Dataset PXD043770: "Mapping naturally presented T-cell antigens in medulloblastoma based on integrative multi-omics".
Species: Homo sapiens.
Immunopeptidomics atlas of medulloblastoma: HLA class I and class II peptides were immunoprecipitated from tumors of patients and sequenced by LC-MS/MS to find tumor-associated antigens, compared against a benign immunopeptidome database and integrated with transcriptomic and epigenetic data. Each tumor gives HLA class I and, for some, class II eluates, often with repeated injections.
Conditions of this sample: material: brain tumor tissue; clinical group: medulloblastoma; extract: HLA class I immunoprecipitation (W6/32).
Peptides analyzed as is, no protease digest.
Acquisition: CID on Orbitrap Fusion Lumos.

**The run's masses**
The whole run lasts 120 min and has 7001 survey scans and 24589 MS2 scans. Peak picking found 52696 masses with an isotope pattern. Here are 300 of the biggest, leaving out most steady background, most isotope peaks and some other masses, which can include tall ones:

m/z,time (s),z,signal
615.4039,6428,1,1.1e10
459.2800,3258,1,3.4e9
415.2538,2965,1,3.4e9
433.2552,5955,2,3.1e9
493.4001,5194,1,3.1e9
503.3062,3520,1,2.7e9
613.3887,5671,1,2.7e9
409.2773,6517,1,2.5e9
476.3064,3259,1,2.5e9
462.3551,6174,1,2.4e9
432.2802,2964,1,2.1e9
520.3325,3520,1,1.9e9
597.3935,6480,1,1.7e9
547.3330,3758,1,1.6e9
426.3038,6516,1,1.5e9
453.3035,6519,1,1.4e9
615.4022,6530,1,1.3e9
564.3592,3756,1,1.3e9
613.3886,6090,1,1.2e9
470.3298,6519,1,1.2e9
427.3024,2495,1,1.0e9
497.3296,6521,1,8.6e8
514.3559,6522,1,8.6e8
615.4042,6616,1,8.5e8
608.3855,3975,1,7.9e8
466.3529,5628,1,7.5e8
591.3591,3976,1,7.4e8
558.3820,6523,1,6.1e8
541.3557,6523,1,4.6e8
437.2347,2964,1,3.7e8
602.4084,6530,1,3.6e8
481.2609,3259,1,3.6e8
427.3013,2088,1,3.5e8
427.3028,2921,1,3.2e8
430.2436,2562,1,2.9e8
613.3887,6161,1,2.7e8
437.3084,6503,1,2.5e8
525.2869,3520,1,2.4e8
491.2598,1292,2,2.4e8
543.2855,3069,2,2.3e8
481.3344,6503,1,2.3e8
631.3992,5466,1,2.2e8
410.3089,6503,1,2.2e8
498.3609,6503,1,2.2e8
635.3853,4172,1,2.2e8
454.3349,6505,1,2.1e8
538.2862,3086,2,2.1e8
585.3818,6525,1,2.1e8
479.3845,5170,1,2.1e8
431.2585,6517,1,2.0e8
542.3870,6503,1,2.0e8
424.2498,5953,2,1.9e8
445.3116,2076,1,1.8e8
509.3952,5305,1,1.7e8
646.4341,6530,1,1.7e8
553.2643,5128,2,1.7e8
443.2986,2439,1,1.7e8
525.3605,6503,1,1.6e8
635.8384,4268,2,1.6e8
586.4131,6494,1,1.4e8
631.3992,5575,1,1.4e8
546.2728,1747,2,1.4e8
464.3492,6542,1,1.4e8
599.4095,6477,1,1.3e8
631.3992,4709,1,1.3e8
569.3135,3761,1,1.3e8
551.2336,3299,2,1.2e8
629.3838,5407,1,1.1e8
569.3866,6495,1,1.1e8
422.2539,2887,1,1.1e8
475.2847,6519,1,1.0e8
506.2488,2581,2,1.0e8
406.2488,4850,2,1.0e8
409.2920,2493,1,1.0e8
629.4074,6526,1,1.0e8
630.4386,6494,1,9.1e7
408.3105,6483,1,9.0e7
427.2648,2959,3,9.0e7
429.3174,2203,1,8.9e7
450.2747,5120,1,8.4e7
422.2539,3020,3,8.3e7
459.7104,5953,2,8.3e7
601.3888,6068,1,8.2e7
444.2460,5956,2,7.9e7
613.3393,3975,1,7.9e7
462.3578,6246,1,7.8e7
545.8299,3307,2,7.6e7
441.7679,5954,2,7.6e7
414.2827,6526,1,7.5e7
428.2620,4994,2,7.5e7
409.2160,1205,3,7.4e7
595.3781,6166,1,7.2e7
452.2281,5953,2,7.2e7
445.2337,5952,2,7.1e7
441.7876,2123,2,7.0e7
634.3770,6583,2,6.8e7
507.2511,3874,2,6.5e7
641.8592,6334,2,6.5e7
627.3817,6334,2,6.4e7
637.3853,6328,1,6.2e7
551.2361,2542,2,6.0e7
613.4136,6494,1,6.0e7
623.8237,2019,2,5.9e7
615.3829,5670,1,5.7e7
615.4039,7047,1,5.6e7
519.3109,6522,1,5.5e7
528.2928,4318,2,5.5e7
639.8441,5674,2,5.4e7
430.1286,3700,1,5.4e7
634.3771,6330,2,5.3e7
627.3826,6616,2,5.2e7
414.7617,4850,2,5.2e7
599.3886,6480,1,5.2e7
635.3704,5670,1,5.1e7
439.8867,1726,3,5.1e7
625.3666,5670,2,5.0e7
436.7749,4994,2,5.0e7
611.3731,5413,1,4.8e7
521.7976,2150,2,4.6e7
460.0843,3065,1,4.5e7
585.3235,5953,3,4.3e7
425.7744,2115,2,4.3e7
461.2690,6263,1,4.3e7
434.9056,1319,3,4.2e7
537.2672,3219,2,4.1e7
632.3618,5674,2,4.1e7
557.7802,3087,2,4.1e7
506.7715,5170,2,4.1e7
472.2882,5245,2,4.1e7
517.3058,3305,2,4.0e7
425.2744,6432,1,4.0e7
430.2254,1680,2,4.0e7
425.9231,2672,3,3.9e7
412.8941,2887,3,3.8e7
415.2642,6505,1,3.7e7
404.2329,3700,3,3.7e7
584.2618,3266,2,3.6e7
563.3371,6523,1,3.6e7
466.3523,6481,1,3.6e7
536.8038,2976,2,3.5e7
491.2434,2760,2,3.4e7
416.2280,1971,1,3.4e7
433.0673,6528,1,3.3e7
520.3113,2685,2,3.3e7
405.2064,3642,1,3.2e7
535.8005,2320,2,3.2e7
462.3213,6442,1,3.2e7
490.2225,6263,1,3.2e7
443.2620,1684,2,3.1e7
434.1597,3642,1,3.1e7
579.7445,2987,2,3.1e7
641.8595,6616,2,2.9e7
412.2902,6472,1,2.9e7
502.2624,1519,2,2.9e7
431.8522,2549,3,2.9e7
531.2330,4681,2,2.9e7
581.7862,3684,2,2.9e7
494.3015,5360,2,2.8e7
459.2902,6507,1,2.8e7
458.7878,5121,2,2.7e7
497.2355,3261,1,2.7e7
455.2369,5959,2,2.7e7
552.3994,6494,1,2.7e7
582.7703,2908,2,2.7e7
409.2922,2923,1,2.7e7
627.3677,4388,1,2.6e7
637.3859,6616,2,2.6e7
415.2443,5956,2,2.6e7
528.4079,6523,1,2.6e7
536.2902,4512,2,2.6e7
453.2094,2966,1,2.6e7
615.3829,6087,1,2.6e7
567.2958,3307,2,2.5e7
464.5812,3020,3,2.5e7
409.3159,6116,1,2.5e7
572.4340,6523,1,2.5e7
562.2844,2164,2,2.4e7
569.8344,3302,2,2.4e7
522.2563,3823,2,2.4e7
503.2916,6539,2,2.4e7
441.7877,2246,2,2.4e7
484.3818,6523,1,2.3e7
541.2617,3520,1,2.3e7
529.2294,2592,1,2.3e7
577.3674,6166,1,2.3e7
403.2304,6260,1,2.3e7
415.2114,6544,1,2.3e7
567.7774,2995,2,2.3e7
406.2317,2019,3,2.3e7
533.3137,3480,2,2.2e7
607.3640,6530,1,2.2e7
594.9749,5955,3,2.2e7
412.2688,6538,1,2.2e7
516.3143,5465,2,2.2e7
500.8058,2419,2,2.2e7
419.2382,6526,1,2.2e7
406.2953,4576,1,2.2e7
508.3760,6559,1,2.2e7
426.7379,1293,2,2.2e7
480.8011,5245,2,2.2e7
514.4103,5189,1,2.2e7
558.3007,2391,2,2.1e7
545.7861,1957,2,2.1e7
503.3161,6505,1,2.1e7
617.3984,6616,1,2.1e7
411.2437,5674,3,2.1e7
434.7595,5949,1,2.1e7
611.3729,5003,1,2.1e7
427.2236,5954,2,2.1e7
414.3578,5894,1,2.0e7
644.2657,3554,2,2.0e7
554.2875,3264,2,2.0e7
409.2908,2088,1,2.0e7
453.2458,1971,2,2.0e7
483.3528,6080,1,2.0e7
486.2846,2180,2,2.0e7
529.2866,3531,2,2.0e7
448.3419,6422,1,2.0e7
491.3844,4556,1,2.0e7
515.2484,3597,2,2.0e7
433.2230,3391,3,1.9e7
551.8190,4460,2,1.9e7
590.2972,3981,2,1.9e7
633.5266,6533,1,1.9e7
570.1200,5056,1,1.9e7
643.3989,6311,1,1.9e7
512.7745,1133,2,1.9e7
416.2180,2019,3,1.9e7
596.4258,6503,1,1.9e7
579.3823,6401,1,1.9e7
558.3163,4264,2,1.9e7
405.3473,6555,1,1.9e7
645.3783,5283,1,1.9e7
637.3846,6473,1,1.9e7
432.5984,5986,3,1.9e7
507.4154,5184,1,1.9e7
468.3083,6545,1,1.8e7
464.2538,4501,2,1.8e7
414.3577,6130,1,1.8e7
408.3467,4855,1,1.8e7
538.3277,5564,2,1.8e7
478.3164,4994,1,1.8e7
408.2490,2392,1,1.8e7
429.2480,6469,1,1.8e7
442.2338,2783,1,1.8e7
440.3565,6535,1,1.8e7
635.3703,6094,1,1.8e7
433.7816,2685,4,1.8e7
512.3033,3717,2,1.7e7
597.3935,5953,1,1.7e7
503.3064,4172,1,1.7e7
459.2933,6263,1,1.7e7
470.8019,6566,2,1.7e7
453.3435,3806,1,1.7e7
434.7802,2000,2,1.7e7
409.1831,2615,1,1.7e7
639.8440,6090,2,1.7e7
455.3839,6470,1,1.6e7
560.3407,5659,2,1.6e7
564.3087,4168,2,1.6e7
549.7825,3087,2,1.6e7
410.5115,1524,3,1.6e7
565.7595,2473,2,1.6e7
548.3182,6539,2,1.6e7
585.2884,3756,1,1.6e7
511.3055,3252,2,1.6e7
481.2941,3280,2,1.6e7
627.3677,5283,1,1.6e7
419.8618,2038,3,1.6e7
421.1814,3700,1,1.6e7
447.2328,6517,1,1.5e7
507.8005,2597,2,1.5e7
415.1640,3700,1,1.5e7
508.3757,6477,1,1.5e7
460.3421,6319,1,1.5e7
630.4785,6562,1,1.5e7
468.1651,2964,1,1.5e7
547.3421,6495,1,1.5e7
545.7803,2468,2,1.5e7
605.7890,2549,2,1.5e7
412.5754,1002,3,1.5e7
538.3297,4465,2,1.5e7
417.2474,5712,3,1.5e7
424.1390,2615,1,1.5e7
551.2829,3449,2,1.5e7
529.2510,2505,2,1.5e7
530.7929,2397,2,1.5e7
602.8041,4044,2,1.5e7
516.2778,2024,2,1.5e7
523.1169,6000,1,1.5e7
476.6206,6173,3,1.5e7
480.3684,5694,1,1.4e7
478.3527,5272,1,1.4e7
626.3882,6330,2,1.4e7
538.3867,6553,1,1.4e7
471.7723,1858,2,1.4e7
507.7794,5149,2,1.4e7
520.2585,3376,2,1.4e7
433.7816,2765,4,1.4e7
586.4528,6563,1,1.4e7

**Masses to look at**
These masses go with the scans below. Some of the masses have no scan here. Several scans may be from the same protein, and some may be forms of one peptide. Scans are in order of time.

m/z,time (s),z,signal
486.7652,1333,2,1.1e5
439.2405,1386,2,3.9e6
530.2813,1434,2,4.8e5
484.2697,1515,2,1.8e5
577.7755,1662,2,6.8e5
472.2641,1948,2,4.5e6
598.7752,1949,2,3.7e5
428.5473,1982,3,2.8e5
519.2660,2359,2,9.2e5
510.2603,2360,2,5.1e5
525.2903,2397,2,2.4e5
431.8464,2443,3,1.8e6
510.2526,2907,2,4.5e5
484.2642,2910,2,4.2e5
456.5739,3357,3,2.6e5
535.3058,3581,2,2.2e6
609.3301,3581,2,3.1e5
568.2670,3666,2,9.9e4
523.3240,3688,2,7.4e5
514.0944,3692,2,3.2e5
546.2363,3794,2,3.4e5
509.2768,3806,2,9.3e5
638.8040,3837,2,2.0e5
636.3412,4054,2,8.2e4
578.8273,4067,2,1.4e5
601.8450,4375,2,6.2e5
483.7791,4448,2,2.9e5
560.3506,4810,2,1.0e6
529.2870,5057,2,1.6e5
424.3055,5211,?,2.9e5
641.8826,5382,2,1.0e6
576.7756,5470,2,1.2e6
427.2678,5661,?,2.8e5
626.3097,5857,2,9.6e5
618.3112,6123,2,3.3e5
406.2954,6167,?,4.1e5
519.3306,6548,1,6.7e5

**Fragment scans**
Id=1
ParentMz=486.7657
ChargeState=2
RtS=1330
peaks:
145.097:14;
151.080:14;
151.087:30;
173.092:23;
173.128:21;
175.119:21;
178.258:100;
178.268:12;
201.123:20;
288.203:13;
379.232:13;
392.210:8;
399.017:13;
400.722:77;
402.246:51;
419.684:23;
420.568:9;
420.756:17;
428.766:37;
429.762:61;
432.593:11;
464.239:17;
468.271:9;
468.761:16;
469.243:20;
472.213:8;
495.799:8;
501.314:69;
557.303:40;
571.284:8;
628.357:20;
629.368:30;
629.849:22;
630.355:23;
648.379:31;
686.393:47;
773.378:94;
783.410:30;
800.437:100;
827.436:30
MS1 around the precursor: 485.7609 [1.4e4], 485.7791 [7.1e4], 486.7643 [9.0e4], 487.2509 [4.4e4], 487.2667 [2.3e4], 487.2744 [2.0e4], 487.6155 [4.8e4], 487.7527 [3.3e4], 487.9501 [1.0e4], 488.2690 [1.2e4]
Candidate: TANGQVNLR (confidence 99%)
Protein: Zinc finger protein 148 (ZNF148, Q9UQR1)
Annotation: 175.119 is y1; 288.203 is y2; 402.246 is y3; 501.314 is y4; 629.368 is y5; 686.393 is y6; 800.437 is y7; 400.722 is y7²⁺; 173.092 is b2; 472.213 is b5; 571.284 is b6; 783.410 is y7-NH3; 392.210 is y7-NH3²⁺; 145.097 is a2

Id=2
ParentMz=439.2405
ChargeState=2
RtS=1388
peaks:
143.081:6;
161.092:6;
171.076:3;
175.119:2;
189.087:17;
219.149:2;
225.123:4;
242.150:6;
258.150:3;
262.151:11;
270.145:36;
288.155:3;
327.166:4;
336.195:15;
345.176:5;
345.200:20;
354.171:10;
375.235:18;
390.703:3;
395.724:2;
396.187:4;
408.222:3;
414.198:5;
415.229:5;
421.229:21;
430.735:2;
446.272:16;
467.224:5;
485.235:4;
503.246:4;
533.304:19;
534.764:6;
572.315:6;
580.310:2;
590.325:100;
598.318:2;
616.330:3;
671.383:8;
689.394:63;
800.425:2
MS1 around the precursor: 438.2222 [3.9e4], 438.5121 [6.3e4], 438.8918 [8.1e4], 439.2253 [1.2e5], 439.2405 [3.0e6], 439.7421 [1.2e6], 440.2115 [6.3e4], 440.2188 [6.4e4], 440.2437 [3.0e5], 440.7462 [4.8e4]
Candidate: STVGSAISR (confidence 99%)
Protein: Tumor protein D54 (TPD52L2, O43399)
Annotation: 175.119 is y1; 262.151 is y2; 375.235 is y3; 446.272 is y4; 533.304 is y5; 590.325 is y6; 689.394 is y7; 345.200 is y7²⁺; 395.724 is y8²⁺; 189.087 is b2; 288.155 is b3; 345.176 is b4; 503.246 is b6; 616.330 is b7; 258.150 is y5-H2O²⁺; 572.315 is y6-H2O; 671.383 is y7-H2O; 336.195 is y7-H2O²⁺; 171.076 is b2-H2O; 270.145 is b3-H2O; 327.166 is b4-H2O; 414.198 is b5-H2O; 485.235 is b6-H2O; 598.318 is b7-H2O; 161.092 is a2

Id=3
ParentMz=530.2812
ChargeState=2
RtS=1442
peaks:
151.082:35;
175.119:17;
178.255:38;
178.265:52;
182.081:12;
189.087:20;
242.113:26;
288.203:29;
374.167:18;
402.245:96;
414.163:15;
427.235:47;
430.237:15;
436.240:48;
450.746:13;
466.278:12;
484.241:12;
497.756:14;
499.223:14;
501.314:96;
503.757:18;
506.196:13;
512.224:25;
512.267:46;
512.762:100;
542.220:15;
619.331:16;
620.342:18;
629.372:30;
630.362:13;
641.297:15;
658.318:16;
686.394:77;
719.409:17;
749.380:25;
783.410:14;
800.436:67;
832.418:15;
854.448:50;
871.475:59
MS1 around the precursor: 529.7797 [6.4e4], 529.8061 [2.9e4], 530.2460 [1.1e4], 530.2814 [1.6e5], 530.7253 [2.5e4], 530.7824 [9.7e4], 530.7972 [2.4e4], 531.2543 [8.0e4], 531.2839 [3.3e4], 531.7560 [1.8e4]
Relative to scan 1, this peptide measures about 87.03 Da heavier. The peaks in common include scan 1's y1, y2, y3, y4, y5, y6 and y7. Shifted by that mass: scan 1's b6 to 658.318 (b7 here).
Candidate: STANGQVNLR (confidence 99%)
Protein: Zinc finger protein 148 (ZNF148, Q9UQR1)
Annotation: 175.119 is y1; 288.203 is y2; 402.245 is y3; 501.314 is y4; 629.372 is y5; 686.394 is y6; 800.436 is y7; 871.475 is y8; 436.240 is y8²⁺; 189.087 is b2; 374.167 is b4; 658.318 is b7; 783.410 is y7-NH3; 854.448 is y8-NH3; 242.113 is b3-H2O; 414.163 is b5-NH3; 542.220 is b6-NH3

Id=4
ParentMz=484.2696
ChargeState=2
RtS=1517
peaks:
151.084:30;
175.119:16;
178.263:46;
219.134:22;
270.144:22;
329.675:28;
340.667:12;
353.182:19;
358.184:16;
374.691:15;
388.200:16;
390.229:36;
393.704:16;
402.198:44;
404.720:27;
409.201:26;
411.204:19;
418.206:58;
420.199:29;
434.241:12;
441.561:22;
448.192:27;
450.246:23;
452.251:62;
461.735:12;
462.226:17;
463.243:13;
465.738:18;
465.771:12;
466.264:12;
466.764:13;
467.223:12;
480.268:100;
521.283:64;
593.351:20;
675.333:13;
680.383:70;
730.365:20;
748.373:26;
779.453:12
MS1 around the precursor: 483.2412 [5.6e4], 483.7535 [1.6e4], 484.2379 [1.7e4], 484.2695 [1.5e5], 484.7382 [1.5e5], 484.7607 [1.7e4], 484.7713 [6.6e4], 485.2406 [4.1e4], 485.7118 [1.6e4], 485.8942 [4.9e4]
Candidate: STVSLPAHR (confidence 99%)
Protein: Solute carrier family 4 member 11 (SLC4A11, Q8NBS3)
Annotation: 175.119 is y1; 480.268 is y4; 593.351 is y5; 680.383 is y6; 779.453 is y7; 390.229 is y7²⁺; 463.243 is y4-NH3; 270.144 is b3-H2O

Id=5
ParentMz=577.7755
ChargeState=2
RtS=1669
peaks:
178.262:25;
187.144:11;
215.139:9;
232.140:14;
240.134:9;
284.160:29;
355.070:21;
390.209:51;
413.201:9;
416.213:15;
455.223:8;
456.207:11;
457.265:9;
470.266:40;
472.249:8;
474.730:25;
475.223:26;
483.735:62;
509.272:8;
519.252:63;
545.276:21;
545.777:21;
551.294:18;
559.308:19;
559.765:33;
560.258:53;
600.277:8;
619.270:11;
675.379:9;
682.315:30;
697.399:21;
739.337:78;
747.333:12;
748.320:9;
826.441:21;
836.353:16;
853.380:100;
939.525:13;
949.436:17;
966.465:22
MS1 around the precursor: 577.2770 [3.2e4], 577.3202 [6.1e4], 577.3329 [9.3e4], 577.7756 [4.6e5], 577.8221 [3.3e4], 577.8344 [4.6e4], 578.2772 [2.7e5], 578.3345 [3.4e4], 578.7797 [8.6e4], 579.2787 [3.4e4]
Candidate: STINGYEGTGR (confidence 99%)
Protein: RNA cytidine acetyltransferase (NAT10, Q9H0A0)
Annotation: 232.140 is y2; 390.209 is y4; 519.252 is y5; 682.315 is y6; 739.337 is y7; 853.380 is y8; 966.465 is y9; 483.735 is y9²⁺; 416.213 is b4; 836.353 is y8-NH3; 949.436 is y9-NH3; 474.730 is y9-H2O²⁺; 475.223 is y9-NH3²⁺; 284.160 is b3-H2O; 455.223 is b5-H2O; 456.207 is b5-NH3; 619.270 is b6-NH3; 747.333 is b7-H2O; 748.320 is b7-NH3; 187.144 is int. TI-CO; 215.139 is int. TI

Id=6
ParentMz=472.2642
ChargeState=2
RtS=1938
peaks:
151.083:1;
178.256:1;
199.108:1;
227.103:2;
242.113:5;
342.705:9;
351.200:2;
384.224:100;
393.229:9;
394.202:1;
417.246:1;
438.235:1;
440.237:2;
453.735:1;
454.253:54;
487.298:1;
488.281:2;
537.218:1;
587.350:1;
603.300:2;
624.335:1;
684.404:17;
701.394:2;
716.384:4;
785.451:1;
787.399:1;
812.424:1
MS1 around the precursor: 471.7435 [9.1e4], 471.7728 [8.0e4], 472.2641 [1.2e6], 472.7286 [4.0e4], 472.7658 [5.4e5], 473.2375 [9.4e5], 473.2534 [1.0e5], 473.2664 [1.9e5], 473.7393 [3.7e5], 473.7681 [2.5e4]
Candidate: ASTPVAREL (confidence 99%)
Protein: DNA-directed RNA polymerase III subunit RPC5 (POLR3E, Q9NVU0)
Annotation: 417.246 is y3; 488.281 is y4; 587.350 is y5; 684.404 is y6; 342.705 is y6²⁺; 785.451 is y7; 393.229 is y7²⁺; 812.424 is b8; 384.224 is y7-H2O²⁺; 242.113 is b3-H2O; 438.235 is b5-H2O; 199.108 is int. TP

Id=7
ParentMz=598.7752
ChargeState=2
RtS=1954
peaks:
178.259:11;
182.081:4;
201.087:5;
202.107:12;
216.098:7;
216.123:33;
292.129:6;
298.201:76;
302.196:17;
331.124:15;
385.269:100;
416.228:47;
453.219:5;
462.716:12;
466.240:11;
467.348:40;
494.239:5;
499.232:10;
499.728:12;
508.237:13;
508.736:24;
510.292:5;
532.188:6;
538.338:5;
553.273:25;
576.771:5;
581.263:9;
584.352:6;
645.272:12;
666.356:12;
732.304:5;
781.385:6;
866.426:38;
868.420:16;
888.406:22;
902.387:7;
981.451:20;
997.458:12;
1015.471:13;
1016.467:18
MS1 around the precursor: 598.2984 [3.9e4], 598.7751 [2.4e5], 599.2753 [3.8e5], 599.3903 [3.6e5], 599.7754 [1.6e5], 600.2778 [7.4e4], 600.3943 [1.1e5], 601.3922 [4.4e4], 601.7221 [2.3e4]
Candidate: SQDPSGDSKLY (confidence 99%)
Protein: Transcriptional regulator Kaiso (ZBTB33, Q86T24)
Annotation: 182.081 is y1; 510.292 is y4; 866.426 is y8; 981.451 is y9; 216.098 is b2; 331.124 is b3; 902.387 is b9; 1015.471 is b10; 508.237 is b10²⁺; 997.458 is b10-H2O; 499.232 is b10-H2O²⁺; 499.728 is b10-NH3²⁺
Further peaks fit a co-eluting peptide: AEESDLSRQY/2 at m/z 599.27, with 201.087 is b2; 466.240 is y3; 532.188 is b5; 553.273 is y4; 645.272 is b6; 666.356 is y5; 732.304 is b7; 781.385 is y6; 868.420 is y7; 888.406 is b8; 1016.467 is b9

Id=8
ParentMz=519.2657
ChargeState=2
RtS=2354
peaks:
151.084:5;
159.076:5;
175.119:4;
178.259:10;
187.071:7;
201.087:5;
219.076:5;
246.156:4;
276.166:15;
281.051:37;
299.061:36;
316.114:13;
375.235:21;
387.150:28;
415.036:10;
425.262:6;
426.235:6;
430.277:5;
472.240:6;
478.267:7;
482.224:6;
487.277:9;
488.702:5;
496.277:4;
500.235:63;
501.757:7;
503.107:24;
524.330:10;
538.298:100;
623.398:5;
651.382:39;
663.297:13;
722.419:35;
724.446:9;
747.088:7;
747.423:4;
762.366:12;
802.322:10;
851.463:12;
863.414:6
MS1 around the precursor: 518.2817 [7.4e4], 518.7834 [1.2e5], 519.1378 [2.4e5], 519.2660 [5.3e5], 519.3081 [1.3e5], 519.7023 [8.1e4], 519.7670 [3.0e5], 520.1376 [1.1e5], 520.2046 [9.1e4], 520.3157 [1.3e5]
Candidate: DAEAIYVTR (confidence 99%)
Protein: Nucleoporin Nup43 (NUP43, Q8NFH3)
Annotation: 175.119 is y1; 276.166 is y2; 375.235 is y3; 538.298 is y4; 651.382 is y5; 722.419 is y6; 851.463 is y7; 426.235 is y7²⁺; 187.071 is b2; 316.114 is b3; 387.150 is b4; 500.235 is b5; 663.297 is b6; 762.366 is b7; 863.414 is b8; 482.224 is b5-H2O; 159.076 is a2; 472.240 is a5; 201.087 is int. AE

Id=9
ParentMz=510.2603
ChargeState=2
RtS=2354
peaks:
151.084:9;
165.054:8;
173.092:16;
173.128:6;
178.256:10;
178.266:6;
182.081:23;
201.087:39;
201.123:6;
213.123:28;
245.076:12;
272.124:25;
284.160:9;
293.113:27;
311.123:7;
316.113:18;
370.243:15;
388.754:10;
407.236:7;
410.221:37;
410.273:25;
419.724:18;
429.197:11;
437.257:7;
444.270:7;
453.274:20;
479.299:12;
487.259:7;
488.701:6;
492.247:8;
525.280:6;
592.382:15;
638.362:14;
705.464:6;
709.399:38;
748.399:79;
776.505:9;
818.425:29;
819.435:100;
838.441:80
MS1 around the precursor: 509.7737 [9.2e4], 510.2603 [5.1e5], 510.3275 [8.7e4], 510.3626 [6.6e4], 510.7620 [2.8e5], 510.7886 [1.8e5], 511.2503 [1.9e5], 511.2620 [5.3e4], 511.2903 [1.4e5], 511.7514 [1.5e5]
Candidate: AEAPRLAEY (confidence 99%)
Protein: Spliceosome associated factor 3, U4/U6 recycling protein (SART3, Q15020)
Annotation: 182.081 is y1; 311.123 is y2; 748.399 is y6; 819.435 is y7; 410.221 is y7²⁺; 201.087 is b2; 272.124 is b3; 525.280 is b5; 638.362 is b6; 709.399 is b7; 838.441 is b8; 419.724 is b8²⁺; 293.113 is y2-H2O; 173.092 is a2
Further peaks fit a co-eluting peptide: DEALIGKKF/2 at m/z 510.79, with 245.076 is b2; 316.113 is b3; 429.197 is b4; 479.299 is y4; 592.382 is y5; 705.464 is y6; 776.505 is y7

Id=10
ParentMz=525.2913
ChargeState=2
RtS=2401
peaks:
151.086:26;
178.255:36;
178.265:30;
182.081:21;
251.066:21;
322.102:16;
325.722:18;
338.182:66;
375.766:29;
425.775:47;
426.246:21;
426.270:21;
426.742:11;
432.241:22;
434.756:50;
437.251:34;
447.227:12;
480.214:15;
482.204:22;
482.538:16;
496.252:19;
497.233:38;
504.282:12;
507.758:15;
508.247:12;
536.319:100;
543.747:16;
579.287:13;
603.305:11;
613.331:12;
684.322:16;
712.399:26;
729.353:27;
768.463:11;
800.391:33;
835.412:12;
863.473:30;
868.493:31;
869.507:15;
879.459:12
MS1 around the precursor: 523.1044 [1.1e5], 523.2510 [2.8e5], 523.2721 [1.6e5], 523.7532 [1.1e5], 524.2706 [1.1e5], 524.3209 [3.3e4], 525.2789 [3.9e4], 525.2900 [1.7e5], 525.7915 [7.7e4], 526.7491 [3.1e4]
Candidate: SVNNVVVRY (confidence 99%)
Protein: Attractin (ATRN, O75882)
Annotation: 182.081 is y1; 338.182 is y2; 437.251 is y3; 536.319 is y4; 863.473 is y7; 432.241 is y7²⁺; 613.331 is b6; 712.399 is b7; 868.493 is b8; 434.756 is b8²⁺; 496.252 is b5-H2O; 497.233 is b5-NH3

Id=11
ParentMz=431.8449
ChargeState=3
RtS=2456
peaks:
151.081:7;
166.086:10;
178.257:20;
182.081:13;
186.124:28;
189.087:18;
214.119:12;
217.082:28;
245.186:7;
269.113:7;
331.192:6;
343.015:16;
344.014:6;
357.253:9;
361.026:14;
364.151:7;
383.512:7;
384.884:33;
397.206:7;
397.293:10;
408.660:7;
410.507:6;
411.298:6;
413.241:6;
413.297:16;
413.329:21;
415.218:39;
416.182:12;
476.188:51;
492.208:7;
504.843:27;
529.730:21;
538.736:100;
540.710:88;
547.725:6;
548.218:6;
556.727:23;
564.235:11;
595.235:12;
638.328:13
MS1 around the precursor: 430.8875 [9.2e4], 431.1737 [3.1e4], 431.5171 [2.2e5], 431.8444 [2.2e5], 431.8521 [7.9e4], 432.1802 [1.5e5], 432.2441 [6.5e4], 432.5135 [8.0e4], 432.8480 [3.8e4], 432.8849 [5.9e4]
Candidate: no reliable match

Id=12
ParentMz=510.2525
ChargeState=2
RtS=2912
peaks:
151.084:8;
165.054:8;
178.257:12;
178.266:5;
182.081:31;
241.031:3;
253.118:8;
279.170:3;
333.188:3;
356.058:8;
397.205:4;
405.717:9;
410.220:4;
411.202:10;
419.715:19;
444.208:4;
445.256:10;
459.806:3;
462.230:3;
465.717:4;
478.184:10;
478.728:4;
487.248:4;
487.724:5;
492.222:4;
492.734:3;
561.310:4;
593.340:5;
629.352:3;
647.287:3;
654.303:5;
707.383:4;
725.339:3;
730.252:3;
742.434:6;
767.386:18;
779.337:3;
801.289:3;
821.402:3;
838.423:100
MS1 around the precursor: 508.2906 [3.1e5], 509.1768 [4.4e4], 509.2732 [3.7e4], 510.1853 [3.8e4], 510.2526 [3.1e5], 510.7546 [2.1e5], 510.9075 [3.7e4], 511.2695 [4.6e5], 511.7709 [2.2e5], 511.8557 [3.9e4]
Candidate: AMSHLNLAY (confidence 98%)
Protein: Zinc finger SWIM domain-containing protein 5 (ZSWIM5, Q9P217)
Annotation: 182.081 is y1; 253.118 is y2; 654.303 is b6; 767.386 is b7; 838.423 is b8; 419.715 is b8²⁺; 821.402 is b8-NH3; 411.202 is b8-NH3²⁺

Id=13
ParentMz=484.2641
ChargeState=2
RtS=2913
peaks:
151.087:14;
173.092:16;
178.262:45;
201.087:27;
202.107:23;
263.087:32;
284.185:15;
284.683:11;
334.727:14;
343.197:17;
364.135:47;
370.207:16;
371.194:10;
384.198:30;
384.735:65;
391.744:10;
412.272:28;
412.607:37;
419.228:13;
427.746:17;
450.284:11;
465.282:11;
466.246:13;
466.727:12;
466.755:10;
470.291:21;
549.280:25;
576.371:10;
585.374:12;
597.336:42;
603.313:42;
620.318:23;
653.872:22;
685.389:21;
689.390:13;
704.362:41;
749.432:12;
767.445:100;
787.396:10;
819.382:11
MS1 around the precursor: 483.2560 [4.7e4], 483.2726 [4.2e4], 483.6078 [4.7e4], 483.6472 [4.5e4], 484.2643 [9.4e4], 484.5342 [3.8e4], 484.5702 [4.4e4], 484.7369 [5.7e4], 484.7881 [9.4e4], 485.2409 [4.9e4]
Candidate: AEGLNLHTI (confidence 80%); else EAGLNITHI (confidence 10%)
Another sequence also explains some of the peaks.
Protein: ADP-ribosylation factor-like protein 3 (ARL3, P36405), if the peptide is right
Annotation (first sequence): 370.207 is y3; 597.336 is y5; 767.445 is y7; 201.087 is b2; 371.194 is b4; 465.282 is y4-H2O; 749.432 is y7-H2O; 173.092 is a2; 343.197 is a4

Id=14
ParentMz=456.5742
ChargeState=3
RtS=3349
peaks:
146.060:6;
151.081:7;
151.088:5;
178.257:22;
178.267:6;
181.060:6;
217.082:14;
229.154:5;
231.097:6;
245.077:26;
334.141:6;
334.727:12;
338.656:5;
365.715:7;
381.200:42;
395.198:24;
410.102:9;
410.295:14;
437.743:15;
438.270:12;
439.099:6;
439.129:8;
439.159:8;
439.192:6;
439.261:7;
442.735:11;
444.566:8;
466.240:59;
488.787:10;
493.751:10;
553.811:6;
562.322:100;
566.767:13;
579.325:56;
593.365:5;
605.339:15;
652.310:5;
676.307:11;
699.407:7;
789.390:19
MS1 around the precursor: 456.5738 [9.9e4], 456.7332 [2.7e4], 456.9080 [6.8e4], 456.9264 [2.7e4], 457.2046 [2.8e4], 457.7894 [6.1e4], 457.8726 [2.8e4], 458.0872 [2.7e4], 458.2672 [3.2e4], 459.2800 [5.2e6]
Candidate: DEFRQIIQRY (confidence 99%)
Protein: Cell cycle progression protein 1 (CCPG1, Q9ULG6)
Annotation: 466.240 is y3; 579.325 is y4; 488.787 is y7²⁺; 562.322 is y8²⁺; 245.077 is b2; 676.307 is b5; 338.656 is b5²⁺; 789.390 is b6; 395.198 is b6²⁺; 553.811 is y8-NH3²⁺; 442.735 is b7-H2O²⁺; 217.082 is a2

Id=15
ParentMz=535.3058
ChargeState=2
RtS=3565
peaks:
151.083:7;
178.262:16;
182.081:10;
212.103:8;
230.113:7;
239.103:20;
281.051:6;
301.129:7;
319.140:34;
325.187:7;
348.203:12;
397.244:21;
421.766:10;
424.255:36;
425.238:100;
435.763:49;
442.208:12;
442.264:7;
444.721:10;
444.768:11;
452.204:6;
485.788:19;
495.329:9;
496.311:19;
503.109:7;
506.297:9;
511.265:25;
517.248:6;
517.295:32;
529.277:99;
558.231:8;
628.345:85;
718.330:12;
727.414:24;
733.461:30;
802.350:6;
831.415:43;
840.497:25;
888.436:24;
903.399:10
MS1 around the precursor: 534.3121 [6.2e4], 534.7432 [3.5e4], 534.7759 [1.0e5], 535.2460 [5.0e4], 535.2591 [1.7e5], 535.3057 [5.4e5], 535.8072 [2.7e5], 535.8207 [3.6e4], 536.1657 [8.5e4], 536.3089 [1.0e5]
Candidate: QTLVVPLHY (confidence 99%)
Protein: Epidermal growth factor-like protein 8 (EGFL8, Q99944)
Annotation: 182.081 is y1; 319.140 is y2; 529.277 is y4; 628.345 is y5; 727.414 is y6; 840.497 is y7; 230.113 is b2; 442.264 is b4; 444.768 is b8²⁺; 301.129 is y2-H2O; 511.265 is y4-H2O; 212.103 is b2-H2O; 325.187 is b3-H2O; 424.255 is b4-H2O; 425.238 is b4-NH3; 733.461 is b7-H2O; 435.763 is b8-H2O²⁺; 348.203 is int. PLH

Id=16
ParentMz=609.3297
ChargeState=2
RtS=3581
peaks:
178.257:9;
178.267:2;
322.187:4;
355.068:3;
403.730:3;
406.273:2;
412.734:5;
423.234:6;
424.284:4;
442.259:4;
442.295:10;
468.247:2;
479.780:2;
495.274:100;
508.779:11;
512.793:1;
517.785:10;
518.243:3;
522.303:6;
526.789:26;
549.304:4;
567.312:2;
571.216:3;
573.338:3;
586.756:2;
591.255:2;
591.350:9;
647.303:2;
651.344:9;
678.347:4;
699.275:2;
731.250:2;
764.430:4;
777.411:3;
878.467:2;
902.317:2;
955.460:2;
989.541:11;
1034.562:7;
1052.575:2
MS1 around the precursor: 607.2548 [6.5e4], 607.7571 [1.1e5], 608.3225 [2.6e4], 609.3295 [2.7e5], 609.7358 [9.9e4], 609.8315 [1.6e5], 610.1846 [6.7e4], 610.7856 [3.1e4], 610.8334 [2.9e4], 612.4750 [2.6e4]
Candidate: EVPQIEVTRF (confidence 99%)
Protein: RAB11-binding protein RELCH (RELCH, Q9P260)
Annotation: 322.187 is y2; 423.234 is y3; 522.303 is y4; 651.344 is y5; 764.430 is y6; 989.541 is y8; 495.274 is y8²⁺; 567.312 is b5; 1052.575 is b9; 526.789 is b9²⁺; 549.304 is b5-H2O; 678.347 is b6-H2O; 777.411 is b7-H2O; 878.467 is b8-H2O; 1034.562 is b9-H2O; 517.785 is b9-H2O²⁺; 468.247 is int. PQIE

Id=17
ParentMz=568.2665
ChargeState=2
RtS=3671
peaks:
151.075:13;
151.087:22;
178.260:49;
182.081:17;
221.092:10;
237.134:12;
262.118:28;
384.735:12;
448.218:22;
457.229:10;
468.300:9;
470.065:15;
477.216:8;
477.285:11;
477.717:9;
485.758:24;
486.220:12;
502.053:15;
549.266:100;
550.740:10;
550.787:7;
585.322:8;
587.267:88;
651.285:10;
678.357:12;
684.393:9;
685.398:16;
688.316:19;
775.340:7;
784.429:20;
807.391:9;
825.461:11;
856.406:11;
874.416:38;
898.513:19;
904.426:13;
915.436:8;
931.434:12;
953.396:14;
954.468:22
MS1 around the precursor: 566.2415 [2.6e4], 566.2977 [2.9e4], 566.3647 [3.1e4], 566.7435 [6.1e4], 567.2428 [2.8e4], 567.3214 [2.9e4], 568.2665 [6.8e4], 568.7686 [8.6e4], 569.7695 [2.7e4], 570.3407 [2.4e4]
Candidate: VEGDSVTSVGW (confidence 99%)
Protein: Fizzy-related protein homolog (FZR1, Q9UM11)
Annotation: 262.118 is y2; 448.218 is y4; 549.266 is y5; 587.267 is b6; 688.316 is b7; 775.340 is b8; 874.416 is b9; 931.434 is b10; 856.406 is b9-H2O

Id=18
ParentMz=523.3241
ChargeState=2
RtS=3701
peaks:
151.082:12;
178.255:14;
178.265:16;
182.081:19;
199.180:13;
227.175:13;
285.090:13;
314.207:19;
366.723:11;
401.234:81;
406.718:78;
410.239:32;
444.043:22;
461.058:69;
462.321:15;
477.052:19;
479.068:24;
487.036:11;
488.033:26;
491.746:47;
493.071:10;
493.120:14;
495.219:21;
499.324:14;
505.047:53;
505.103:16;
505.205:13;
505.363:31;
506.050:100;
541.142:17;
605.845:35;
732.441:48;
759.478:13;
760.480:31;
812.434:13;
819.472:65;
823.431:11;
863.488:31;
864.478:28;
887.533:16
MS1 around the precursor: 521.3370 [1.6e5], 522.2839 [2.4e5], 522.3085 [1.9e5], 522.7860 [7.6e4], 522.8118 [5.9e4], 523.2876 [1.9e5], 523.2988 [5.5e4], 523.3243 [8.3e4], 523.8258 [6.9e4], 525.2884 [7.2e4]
Candidate: LLSPILARY (confidence 90%)
Protein: Deubiquitinating protein VCPIP1 (VCPIP1, Q96JH7)
Annotation: 182.081 is y1; 732.441 is y6; 366.723 is y6²⁺; 819.472 is y7; 410.239 is y7²⁺; 227.175 is b2; 314.207 is b3; 401.234 is y7-H2O²⁺; 199.180 is a2

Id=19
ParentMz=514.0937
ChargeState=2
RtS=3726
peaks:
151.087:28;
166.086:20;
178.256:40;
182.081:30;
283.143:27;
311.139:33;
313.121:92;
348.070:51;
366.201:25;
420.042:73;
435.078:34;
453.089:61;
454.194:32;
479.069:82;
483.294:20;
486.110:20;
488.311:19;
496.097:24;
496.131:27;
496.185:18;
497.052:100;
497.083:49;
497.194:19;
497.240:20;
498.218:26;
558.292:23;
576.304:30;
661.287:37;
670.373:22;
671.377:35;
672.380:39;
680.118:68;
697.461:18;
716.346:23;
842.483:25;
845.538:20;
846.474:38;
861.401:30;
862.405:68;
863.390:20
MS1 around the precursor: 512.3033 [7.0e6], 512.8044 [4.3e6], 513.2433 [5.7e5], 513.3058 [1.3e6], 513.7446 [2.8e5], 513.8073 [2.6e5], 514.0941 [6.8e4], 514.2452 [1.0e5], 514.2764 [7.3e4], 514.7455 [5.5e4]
Candidate: no reliable match

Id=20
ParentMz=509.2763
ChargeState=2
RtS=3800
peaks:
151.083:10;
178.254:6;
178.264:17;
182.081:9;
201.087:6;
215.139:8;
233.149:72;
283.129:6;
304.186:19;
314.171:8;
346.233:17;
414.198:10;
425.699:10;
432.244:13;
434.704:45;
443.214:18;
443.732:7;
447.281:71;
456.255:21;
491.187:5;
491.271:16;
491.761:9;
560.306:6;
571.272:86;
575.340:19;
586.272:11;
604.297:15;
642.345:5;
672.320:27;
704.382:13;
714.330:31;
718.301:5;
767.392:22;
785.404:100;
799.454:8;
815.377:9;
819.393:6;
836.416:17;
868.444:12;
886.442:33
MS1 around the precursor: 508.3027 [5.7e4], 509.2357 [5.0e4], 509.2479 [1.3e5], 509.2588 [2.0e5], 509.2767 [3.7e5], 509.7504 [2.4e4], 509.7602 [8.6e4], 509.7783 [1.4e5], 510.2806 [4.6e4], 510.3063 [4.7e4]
Candidate: AEIEQTITL (confidence 99%)
Protein: Ankyrin-2 (ANK2, Q01484)
Annotation: 233.149 is y2; 346.233 is y3; 447.281 is y4; 575.340 is y5; 704.382 is y6; 201.087 is b2; 314.171 is b3; 443.214 is b4; 571.272 is b5; 672.320 is b6; 785.404 is b7; 215.139 is y2-H2O; 799.454 is y7-H2O; 767.392 is b7-H2O; 868.444 is b8-H2O
Further peaks fit a co-eluting peptide: EEVDLQTAL/2 at m/z 509.26, with 304.186 is y3; 432.244 is y4; 586.272 is b5; 714.330 is b6; 815.377 is b7

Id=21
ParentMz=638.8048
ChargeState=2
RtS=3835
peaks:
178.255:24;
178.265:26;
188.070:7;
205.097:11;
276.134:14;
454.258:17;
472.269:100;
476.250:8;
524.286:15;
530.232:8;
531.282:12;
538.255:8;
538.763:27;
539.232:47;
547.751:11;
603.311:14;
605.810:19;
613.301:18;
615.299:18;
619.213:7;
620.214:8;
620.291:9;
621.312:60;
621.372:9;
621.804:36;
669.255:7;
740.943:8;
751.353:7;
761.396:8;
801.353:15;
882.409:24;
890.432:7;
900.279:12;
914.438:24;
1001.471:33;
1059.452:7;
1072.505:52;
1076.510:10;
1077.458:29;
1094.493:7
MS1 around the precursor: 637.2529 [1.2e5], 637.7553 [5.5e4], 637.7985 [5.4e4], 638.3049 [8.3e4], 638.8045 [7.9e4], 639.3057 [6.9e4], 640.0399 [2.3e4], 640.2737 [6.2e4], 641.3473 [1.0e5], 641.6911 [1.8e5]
Candidate: AEWEERISAW (confidence 99%)
Protein: Non-lysosomal glucosylceramidase (GBA2, Q9HCG7)
Annotation: 205.097 is y1; 276.134 is y2; 476.250 is y4; 761.396 is y6; 890.432 is y7; 1076.510 is y8; 538.763 is y8²⁺; 801.353 is b6; 914.438 is b7; 1001.471 is b8; 1072.505 is b9

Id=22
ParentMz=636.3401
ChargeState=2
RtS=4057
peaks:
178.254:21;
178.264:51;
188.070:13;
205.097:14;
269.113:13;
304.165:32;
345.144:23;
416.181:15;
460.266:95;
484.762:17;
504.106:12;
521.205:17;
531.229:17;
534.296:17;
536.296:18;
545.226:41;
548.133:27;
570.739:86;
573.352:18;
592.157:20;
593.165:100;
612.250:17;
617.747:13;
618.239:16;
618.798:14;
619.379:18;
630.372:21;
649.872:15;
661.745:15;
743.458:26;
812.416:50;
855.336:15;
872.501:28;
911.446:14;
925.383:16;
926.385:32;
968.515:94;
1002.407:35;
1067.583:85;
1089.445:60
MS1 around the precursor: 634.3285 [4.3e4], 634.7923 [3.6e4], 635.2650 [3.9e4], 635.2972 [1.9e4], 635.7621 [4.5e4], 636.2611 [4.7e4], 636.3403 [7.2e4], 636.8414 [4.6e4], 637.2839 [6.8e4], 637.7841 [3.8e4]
Candidate: GENVELGIRVW (confidence 99%)
Protein: Polypeptide N-acetylgalactosaminyltransferase 18 (GALNT18, Q6P9A2)
Annotation: 205.097 is y1; 304.165 is y2; 460.266 is y3; 573.352 is y4; 630.372 is y5; 743.458 is y6; 872.501 is y7; 812.416 is b8; 968.515 is b9; 484.762 is b9²⁺; 1067.583 is b10; 534.296 is b10²⁺

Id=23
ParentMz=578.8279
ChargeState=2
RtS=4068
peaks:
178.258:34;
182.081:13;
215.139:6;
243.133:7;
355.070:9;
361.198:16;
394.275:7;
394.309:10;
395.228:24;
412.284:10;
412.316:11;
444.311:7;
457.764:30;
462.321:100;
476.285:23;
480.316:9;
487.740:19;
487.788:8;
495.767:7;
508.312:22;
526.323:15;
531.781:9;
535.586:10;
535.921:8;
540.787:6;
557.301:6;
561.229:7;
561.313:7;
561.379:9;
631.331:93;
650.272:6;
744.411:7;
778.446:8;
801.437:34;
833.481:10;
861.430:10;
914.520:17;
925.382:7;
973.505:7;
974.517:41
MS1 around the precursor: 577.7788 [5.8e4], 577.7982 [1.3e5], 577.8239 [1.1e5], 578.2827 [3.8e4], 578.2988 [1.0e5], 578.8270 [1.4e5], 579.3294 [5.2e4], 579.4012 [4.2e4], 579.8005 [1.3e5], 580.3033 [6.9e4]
Candidate: EIIGLGNVWR (confidence 99%)
Protein: Sodium- and chloride-dependent betaine transporter (SLC6A12, P48065) (or a close relative)
Annotation: 361.198 is y2; 631.331 is y5; 744.411 is y6; 801.437 is y7; 914.520 is y8; 457.764 is y8²⁺; 243.133 is b2; 526.323 is b5; 395.228 is b4-H2O; 508.312 is b5-H2O; 778.446 is b8-H2O; 215.139 is a2

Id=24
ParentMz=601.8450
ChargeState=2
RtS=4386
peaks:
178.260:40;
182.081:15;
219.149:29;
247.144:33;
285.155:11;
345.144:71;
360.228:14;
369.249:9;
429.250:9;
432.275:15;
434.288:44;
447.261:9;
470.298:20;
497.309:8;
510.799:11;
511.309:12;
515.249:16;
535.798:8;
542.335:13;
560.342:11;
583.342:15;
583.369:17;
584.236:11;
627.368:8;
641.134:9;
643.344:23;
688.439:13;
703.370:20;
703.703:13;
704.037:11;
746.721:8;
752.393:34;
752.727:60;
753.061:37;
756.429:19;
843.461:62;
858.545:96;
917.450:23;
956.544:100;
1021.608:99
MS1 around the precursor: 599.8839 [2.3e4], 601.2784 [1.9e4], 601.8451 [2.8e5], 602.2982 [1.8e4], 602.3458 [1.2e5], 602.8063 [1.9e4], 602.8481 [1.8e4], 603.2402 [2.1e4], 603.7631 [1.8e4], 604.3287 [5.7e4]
Candidate: VFLSIKGIYY (confidence 99%)
Protein: Pescadillo homolog (PES1, O00541)
Annotation: 182.081 is y1; 345.144 is y2; 515.249 is y4; 643.344 is y5; 756.429 is y6; 843.461 is y7; 956.544 is y8; 247.144 is b2; 360.228 is b3; 447.261 is b4; 560.342 is b5; 688.439 is b6; 858.545 is b8; 1021.608 is b9; 511.309 is b9²⁺; 429.250 is b4-H2O; 542.335 is b5-H2O; 219.149 is a2

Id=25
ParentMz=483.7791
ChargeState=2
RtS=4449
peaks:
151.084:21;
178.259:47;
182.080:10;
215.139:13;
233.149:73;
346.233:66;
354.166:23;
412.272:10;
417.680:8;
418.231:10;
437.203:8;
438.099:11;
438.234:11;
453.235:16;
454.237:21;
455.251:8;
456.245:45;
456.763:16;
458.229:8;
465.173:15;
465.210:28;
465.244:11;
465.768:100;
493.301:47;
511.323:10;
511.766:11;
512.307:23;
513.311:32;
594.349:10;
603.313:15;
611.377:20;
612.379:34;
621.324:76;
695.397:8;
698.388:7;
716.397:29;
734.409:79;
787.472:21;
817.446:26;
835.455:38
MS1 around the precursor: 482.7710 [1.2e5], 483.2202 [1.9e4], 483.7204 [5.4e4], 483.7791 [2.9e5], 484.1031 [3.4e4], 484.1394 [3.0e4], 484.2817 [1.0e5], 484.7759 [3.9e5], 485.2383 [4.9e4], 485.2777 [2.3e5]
Candidate: VATTTFITL (confidence 99%)
Protein: Transport and Golgi organization protein 6 homolog (TANGO6, Q9C0B7)
Annotation: 233.149 is y2; 346.233 is y3; 493.301 is y4; 594.349 is y5; 695.397 is y6; 621.324 is b6; 734.409 is b7; 835.455 is b8; 215.139 is y2-H2O; 456.245 is b5-H2O; 603.313 is b6-H2O; 716.397 is b7-H2O; 817.446 is b8-H2O

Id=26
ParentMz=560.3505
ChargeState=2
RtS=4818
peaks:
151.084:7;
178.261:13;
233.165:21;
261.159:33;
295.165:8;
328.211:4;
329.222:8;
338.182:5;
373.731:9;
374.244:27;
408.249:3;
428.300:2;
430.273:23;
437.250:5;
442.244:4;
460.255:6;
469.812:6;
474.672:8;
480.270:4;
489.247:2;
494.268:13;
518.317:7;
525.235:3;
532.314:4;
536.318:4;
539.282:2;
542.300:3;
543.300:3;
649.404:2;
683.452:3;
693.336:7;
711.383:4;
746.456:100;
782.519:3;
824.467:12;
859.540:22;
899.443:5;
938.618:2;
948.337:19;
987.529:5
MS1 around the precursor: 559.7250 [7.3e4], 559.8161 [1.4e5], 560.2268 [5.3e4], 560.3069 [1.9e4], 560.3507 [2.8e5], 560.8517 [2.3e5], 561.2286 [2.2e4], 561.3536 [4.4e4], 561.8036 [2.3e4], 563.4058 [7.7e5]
Candidate: FLLPIVVRY (confidence 99%)
Protein: Serine/threonine-protein phosphatase 4 regulatory subunit 1 (PPP4R1, Q8TF05)
Annotation: 338.182 is y2; 437.250 is y3; 536.318 is y4; 649.404 is y5; 746.456 is y6; 373.731 is y6²⁺; 859.540 is y7; 430.273 is y7²⁺; 261.159 is b2; 374.244 is b3; 683.452 is b6; 782.519 is b7; 938.618 is b8; 469.812 is b8²⁺; 233.165 is a2

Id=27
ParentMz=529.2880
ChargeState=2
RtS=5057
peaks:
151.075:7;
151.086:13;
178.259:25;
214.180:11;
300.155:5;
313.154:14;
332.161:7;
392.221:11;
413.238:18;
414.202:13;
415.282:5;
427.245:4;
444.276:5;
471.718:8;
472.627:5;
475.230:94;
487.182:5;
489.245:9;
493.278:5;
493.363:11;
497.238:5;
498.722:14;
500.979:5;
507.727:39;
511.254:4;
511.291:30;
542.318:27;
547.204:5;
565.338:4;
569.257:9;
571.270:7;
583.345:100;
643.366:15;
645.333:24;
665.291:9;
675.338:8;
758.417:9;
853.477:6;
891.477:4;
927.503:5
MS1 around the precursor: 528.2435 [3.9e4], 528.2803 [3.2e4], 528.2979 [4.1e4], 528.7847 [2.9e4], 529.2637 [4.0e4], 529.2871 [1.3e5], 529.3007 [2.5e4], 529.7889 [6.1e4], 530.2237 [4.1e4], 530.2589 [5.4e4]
Candidate: GEIIGLGNVW (confidence 90%)
Protein: Sodium- and chloride-dependent betaine transporter (SLC6A12, P48065) (or a close relative)
Annotation: 475.230 is y4; 645.333 is y6; 758.417 is y7; 300.155 is b3; 413.238 is b4; 583.345 is b6; 853.477 is b9; 565.338 is b6-H2O
Further peaks fit a co-eluting peptide: IETVVTTFF/2 at m/z 528.78, with 313.154 is y2; 414.202 is y3; 542.318 is b5; 643.366 is b6; 891.477 is b8

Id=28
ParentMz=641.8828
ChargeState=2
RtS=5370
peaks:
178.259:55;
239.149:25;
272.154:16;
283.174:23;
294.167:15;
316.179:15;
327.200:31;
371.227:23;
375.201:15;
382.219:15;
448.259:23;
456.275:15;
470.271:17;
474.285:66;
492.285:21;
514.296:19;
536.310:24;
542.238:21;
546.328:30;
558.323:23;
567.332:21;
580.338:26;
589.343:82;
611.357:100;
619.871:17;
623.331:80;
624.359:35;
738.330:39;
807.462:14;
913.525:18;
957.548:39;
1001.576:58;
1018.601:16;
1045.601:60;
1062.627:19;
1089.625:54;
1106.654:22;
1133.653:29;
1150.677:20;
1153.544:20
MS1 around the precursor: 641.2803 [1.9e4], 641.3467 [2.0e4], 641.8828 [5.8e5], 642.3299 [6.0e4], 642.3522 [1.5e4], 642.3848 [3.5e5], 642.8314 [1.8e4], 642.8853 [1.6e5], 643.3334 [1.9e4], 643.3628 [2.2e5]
Candidate: none found

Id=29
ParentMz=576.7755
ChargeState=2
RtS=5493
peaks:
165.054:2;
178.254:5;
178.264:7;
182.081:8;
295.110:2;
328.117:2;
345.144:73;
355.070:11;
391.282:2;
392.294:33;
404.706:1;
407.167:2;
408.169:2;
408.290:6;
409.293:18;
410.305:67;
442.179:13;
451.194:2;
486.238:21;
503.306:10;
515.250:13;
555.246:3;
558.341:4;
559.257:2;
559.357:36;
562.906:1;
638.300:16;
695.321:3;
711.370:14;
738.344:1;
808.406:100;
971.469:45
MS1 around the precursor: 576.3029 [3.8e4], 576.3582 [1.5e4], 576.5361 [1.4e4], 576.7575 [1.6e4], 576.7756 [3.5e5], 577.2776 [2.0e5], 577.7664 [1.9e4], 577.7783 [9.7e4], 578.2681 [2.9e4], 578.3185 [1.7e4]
Candidate: FM[Oxidation]FPVGLYY (confidence 99%)
Protein: Dolichyl-diphosphooligosaccharide--protein glycosyltransferase subunit STT3A (STT3A, P46977)
Annotation: 182.081 is y1; 345.144 is y2; 515.250 is y4; 711.370 is y6; 295.110 is b2; 442.179 is b3; 638.300 is b5; 695.321 is b6; 808.406 is b7; 971.469 is b8

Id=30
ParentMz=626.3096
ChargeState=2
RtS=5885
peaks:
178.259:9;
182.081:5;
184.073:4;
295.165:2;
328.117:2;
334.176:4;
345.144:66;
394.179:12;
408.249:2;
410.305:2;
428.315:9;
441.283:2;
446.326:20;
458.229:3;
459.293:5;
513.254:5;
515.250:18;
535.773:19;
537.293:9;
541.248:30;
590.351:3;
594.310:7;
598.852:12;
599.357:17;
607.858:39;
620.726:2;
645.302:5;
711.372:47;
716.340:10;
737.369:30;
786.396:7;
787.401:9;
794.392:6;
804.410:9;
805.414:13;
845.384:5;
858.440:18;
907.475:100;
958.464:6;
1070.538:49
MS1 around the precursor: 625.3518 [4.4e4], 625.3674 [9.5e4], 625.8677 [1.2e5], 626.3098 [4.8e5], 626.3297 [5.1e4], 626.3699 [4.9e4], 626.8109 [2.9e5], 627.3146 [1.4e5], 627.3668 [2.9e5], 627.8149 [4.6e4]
Against scan 29, the neutral mass is about 99.07 Da heavier. Recurring here: scan 29's y1, y2, y4 and y6. Moved by the same mass: scan 29's b2 to 394.179 (b3 here), b3 to 541.248 (b4 here), b5 to 737.369 (b6 here), b6 to 794.392 (b7 here), b7 to 907.475 (b8 here).
Candidate: VFM[Oxidation]FPVGLYY (confidence 99%)
Protein: Dolichyl-diphosphooligosaccharide--protein glycosyltransferase subunit STT3A (STT3A, P46977)
Annotation: 182.081 is y1; 345.144 is y2; 458.229 is y3; 515.250 is y4; 711.372 is y6; 858.440 is y7; 394.179 is b3; 541.248 is b4; 737.369 is b6; 794.392 is b7; 907.475 is b8; 1070.538 is b9; 513.254 is a4; 594.310 is precursor-CH4SO²⁺; 334.176 is int. GLY
Further peaks fit a co-eluting peptide: FVPDWAEILY/2 at m/z 626.82, with 295.165 is y2; 408.249 is y3; 537.293 is y4; 645.302 is b5; 716.340 is b6; 845.384 is b7; 958.464 is b8

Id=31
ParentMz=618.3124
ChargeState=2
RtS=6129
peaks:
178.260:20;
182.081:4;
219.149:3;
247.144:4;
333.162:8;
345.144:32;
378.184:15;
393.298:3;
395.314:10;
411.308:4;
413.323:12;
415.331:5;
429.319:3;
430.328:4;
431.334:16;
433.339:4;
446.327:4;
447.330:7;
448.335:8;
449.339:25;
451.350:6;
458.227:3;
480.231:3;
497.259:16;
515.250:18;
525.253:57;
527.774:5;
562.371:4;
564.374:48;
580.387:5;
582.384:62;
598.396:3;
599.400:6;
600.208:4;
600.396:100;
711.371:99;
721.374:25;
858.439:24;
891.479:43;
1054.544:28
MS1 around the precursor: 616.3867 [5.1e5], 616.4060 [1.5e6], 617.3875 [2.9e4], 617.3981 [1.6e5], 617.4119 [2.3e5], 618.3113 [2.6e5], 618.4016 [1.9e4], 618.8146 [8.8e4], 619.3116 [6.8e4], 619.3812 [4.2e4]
Relative to scan 30, this peptide measures about 15.99 Da lighter. Recurring here: that scan's y1, y2, y3, y4, y6 and y7. Shifted by that mass: scan 30's b3 to 378.184, b4 to 525.253, b6 to 721.374, b8 to 891.479, b9 to 1054.544.
Candidate: VFMFPVGLYY (confidence 99%)
Protein: Dolichyl-diphosphooligosaccharide--protein glycosyltransferase subunit STT3A (STT3A, P46977)
Annotation: 182.081 is y1; 345.144 is y2; 458.227 is y3; 515.250 is y4; 711.371 is y6; 858.439 is y7; 247.144 is b2; 378.184 is b3; 525.253 is b4; 721.374 is b6; 891.479 is b8; 1054.544 is b9; 219.149 is a2; 497.259 is a4

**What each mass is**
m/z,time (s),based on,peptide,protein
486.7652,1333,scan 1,TANGQVNLR,ZNF148
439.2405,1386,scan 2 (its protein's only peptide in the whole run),STVGSAISR,TPD52L2 (rests on one peptide)
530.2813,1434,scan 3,STANGQVNLR,ZNF148
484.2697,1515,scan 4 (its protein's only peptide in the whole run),STVSLPAHR,SLC4A11 (rests on one peptide)
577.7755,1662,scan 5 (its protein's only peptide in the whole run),STINGYEGTGR,NAT10 (rests on one peptide)
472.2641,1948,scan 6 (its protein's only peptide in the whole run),ASTPVAREL,POLR3E (rests on one peptide)
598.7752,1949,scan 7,SQDPSGDSKLY,ZBTB33
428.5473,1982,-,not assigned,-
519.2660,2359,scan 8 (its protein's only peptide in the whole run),DAEAIYVTR,NUP43 (rests on one peptide)
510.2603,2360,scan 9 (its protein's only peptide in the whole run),AEAPRLAEY,SART3 (rests on one peptide)
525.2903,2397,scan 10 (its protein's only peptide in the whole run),SVNNVVVRY,ATRN (rests on one peptide)
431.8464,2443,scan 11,not assigned,-
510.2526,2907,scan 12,AMSHLNLAY,ZSWIM5
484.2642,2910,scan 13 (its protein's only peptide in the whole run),AEGLNLHTI (uncertain),"ARL3, if the peptide is right (rests on one peptide)"
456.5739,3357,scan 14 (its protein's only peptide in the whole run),DEFRQIIQRY,CCPG1 (rests on one peptide)
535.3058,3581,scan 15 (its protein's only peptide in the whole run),QTLVVPLHY,EGFL8 (rests on one peptide)
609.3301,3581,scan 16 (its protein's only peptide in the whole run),EVPQIEVTRF,RELCH (rests on one peptide)
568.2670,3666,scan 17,VEGDSVTSVGW,FZR1
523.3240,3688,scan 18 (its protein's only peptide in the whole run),LLSPILARY,VCPIP1 (rests on one peptide)
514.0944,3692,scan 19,not assigned,-
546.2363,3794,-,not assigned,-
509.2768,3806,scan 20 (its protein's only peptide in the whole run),AEIEQTITL,ANK2 (rests on one peptide)
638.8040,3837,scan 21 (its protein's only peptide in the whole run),AEWEERISAW,GBA2 (rests on one peptide)
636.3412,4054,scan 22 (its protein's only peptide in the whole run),GENVELGIRVW,GALNT18 (rests on one peptide)
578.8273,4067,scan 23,EIIGLGNVWR,SLC6A12 (or a close relative)
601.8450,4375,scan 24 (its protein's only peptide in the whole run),VFLSIKGIYY,PES1 (rests on one peptide)
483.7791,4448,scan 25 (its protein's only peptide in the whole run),VATTTFITL,TANGO6 (rests on one peptide)
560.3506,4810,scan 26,FLLPIVVRY,PPP4R1
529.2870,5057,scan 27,GEIIGLGNVW,SLC6A12 (or a close relative)
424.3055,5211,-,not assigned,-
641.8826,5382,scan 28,not assigned,-
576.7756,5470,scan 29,FM[Oxidation]FPVGLYY,STT3A
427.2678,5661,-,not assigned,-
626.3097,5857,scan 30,VFM[Oxidation]FPVGLYY,STT3A
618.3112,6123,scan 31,VFMFPVGLYY,STT3A
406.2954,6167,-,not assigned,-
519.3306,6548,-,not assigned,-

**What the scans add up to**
- Scans 1 and 3: 2 peptides of Zinc finger protein 148 (ZNF148, Q9UQR1). These scans cover residues 749-758 of its 794 residues.
- Scans 23 and 27: 2 peptides of Sodium- and chloride-dependent betaine transporter (SLC6A12, P48065). These scans cover residues 51-61 of its 614 residues. Each could also come from a close relative.
- Scans 29, 30 and 31: 2 peptides of Dolichyl-diphosphooligosaccharide--protein glycosyltransferase subunit STT3A (STT3A, P46977). These scans cover residues 368-377 of its 705 residues.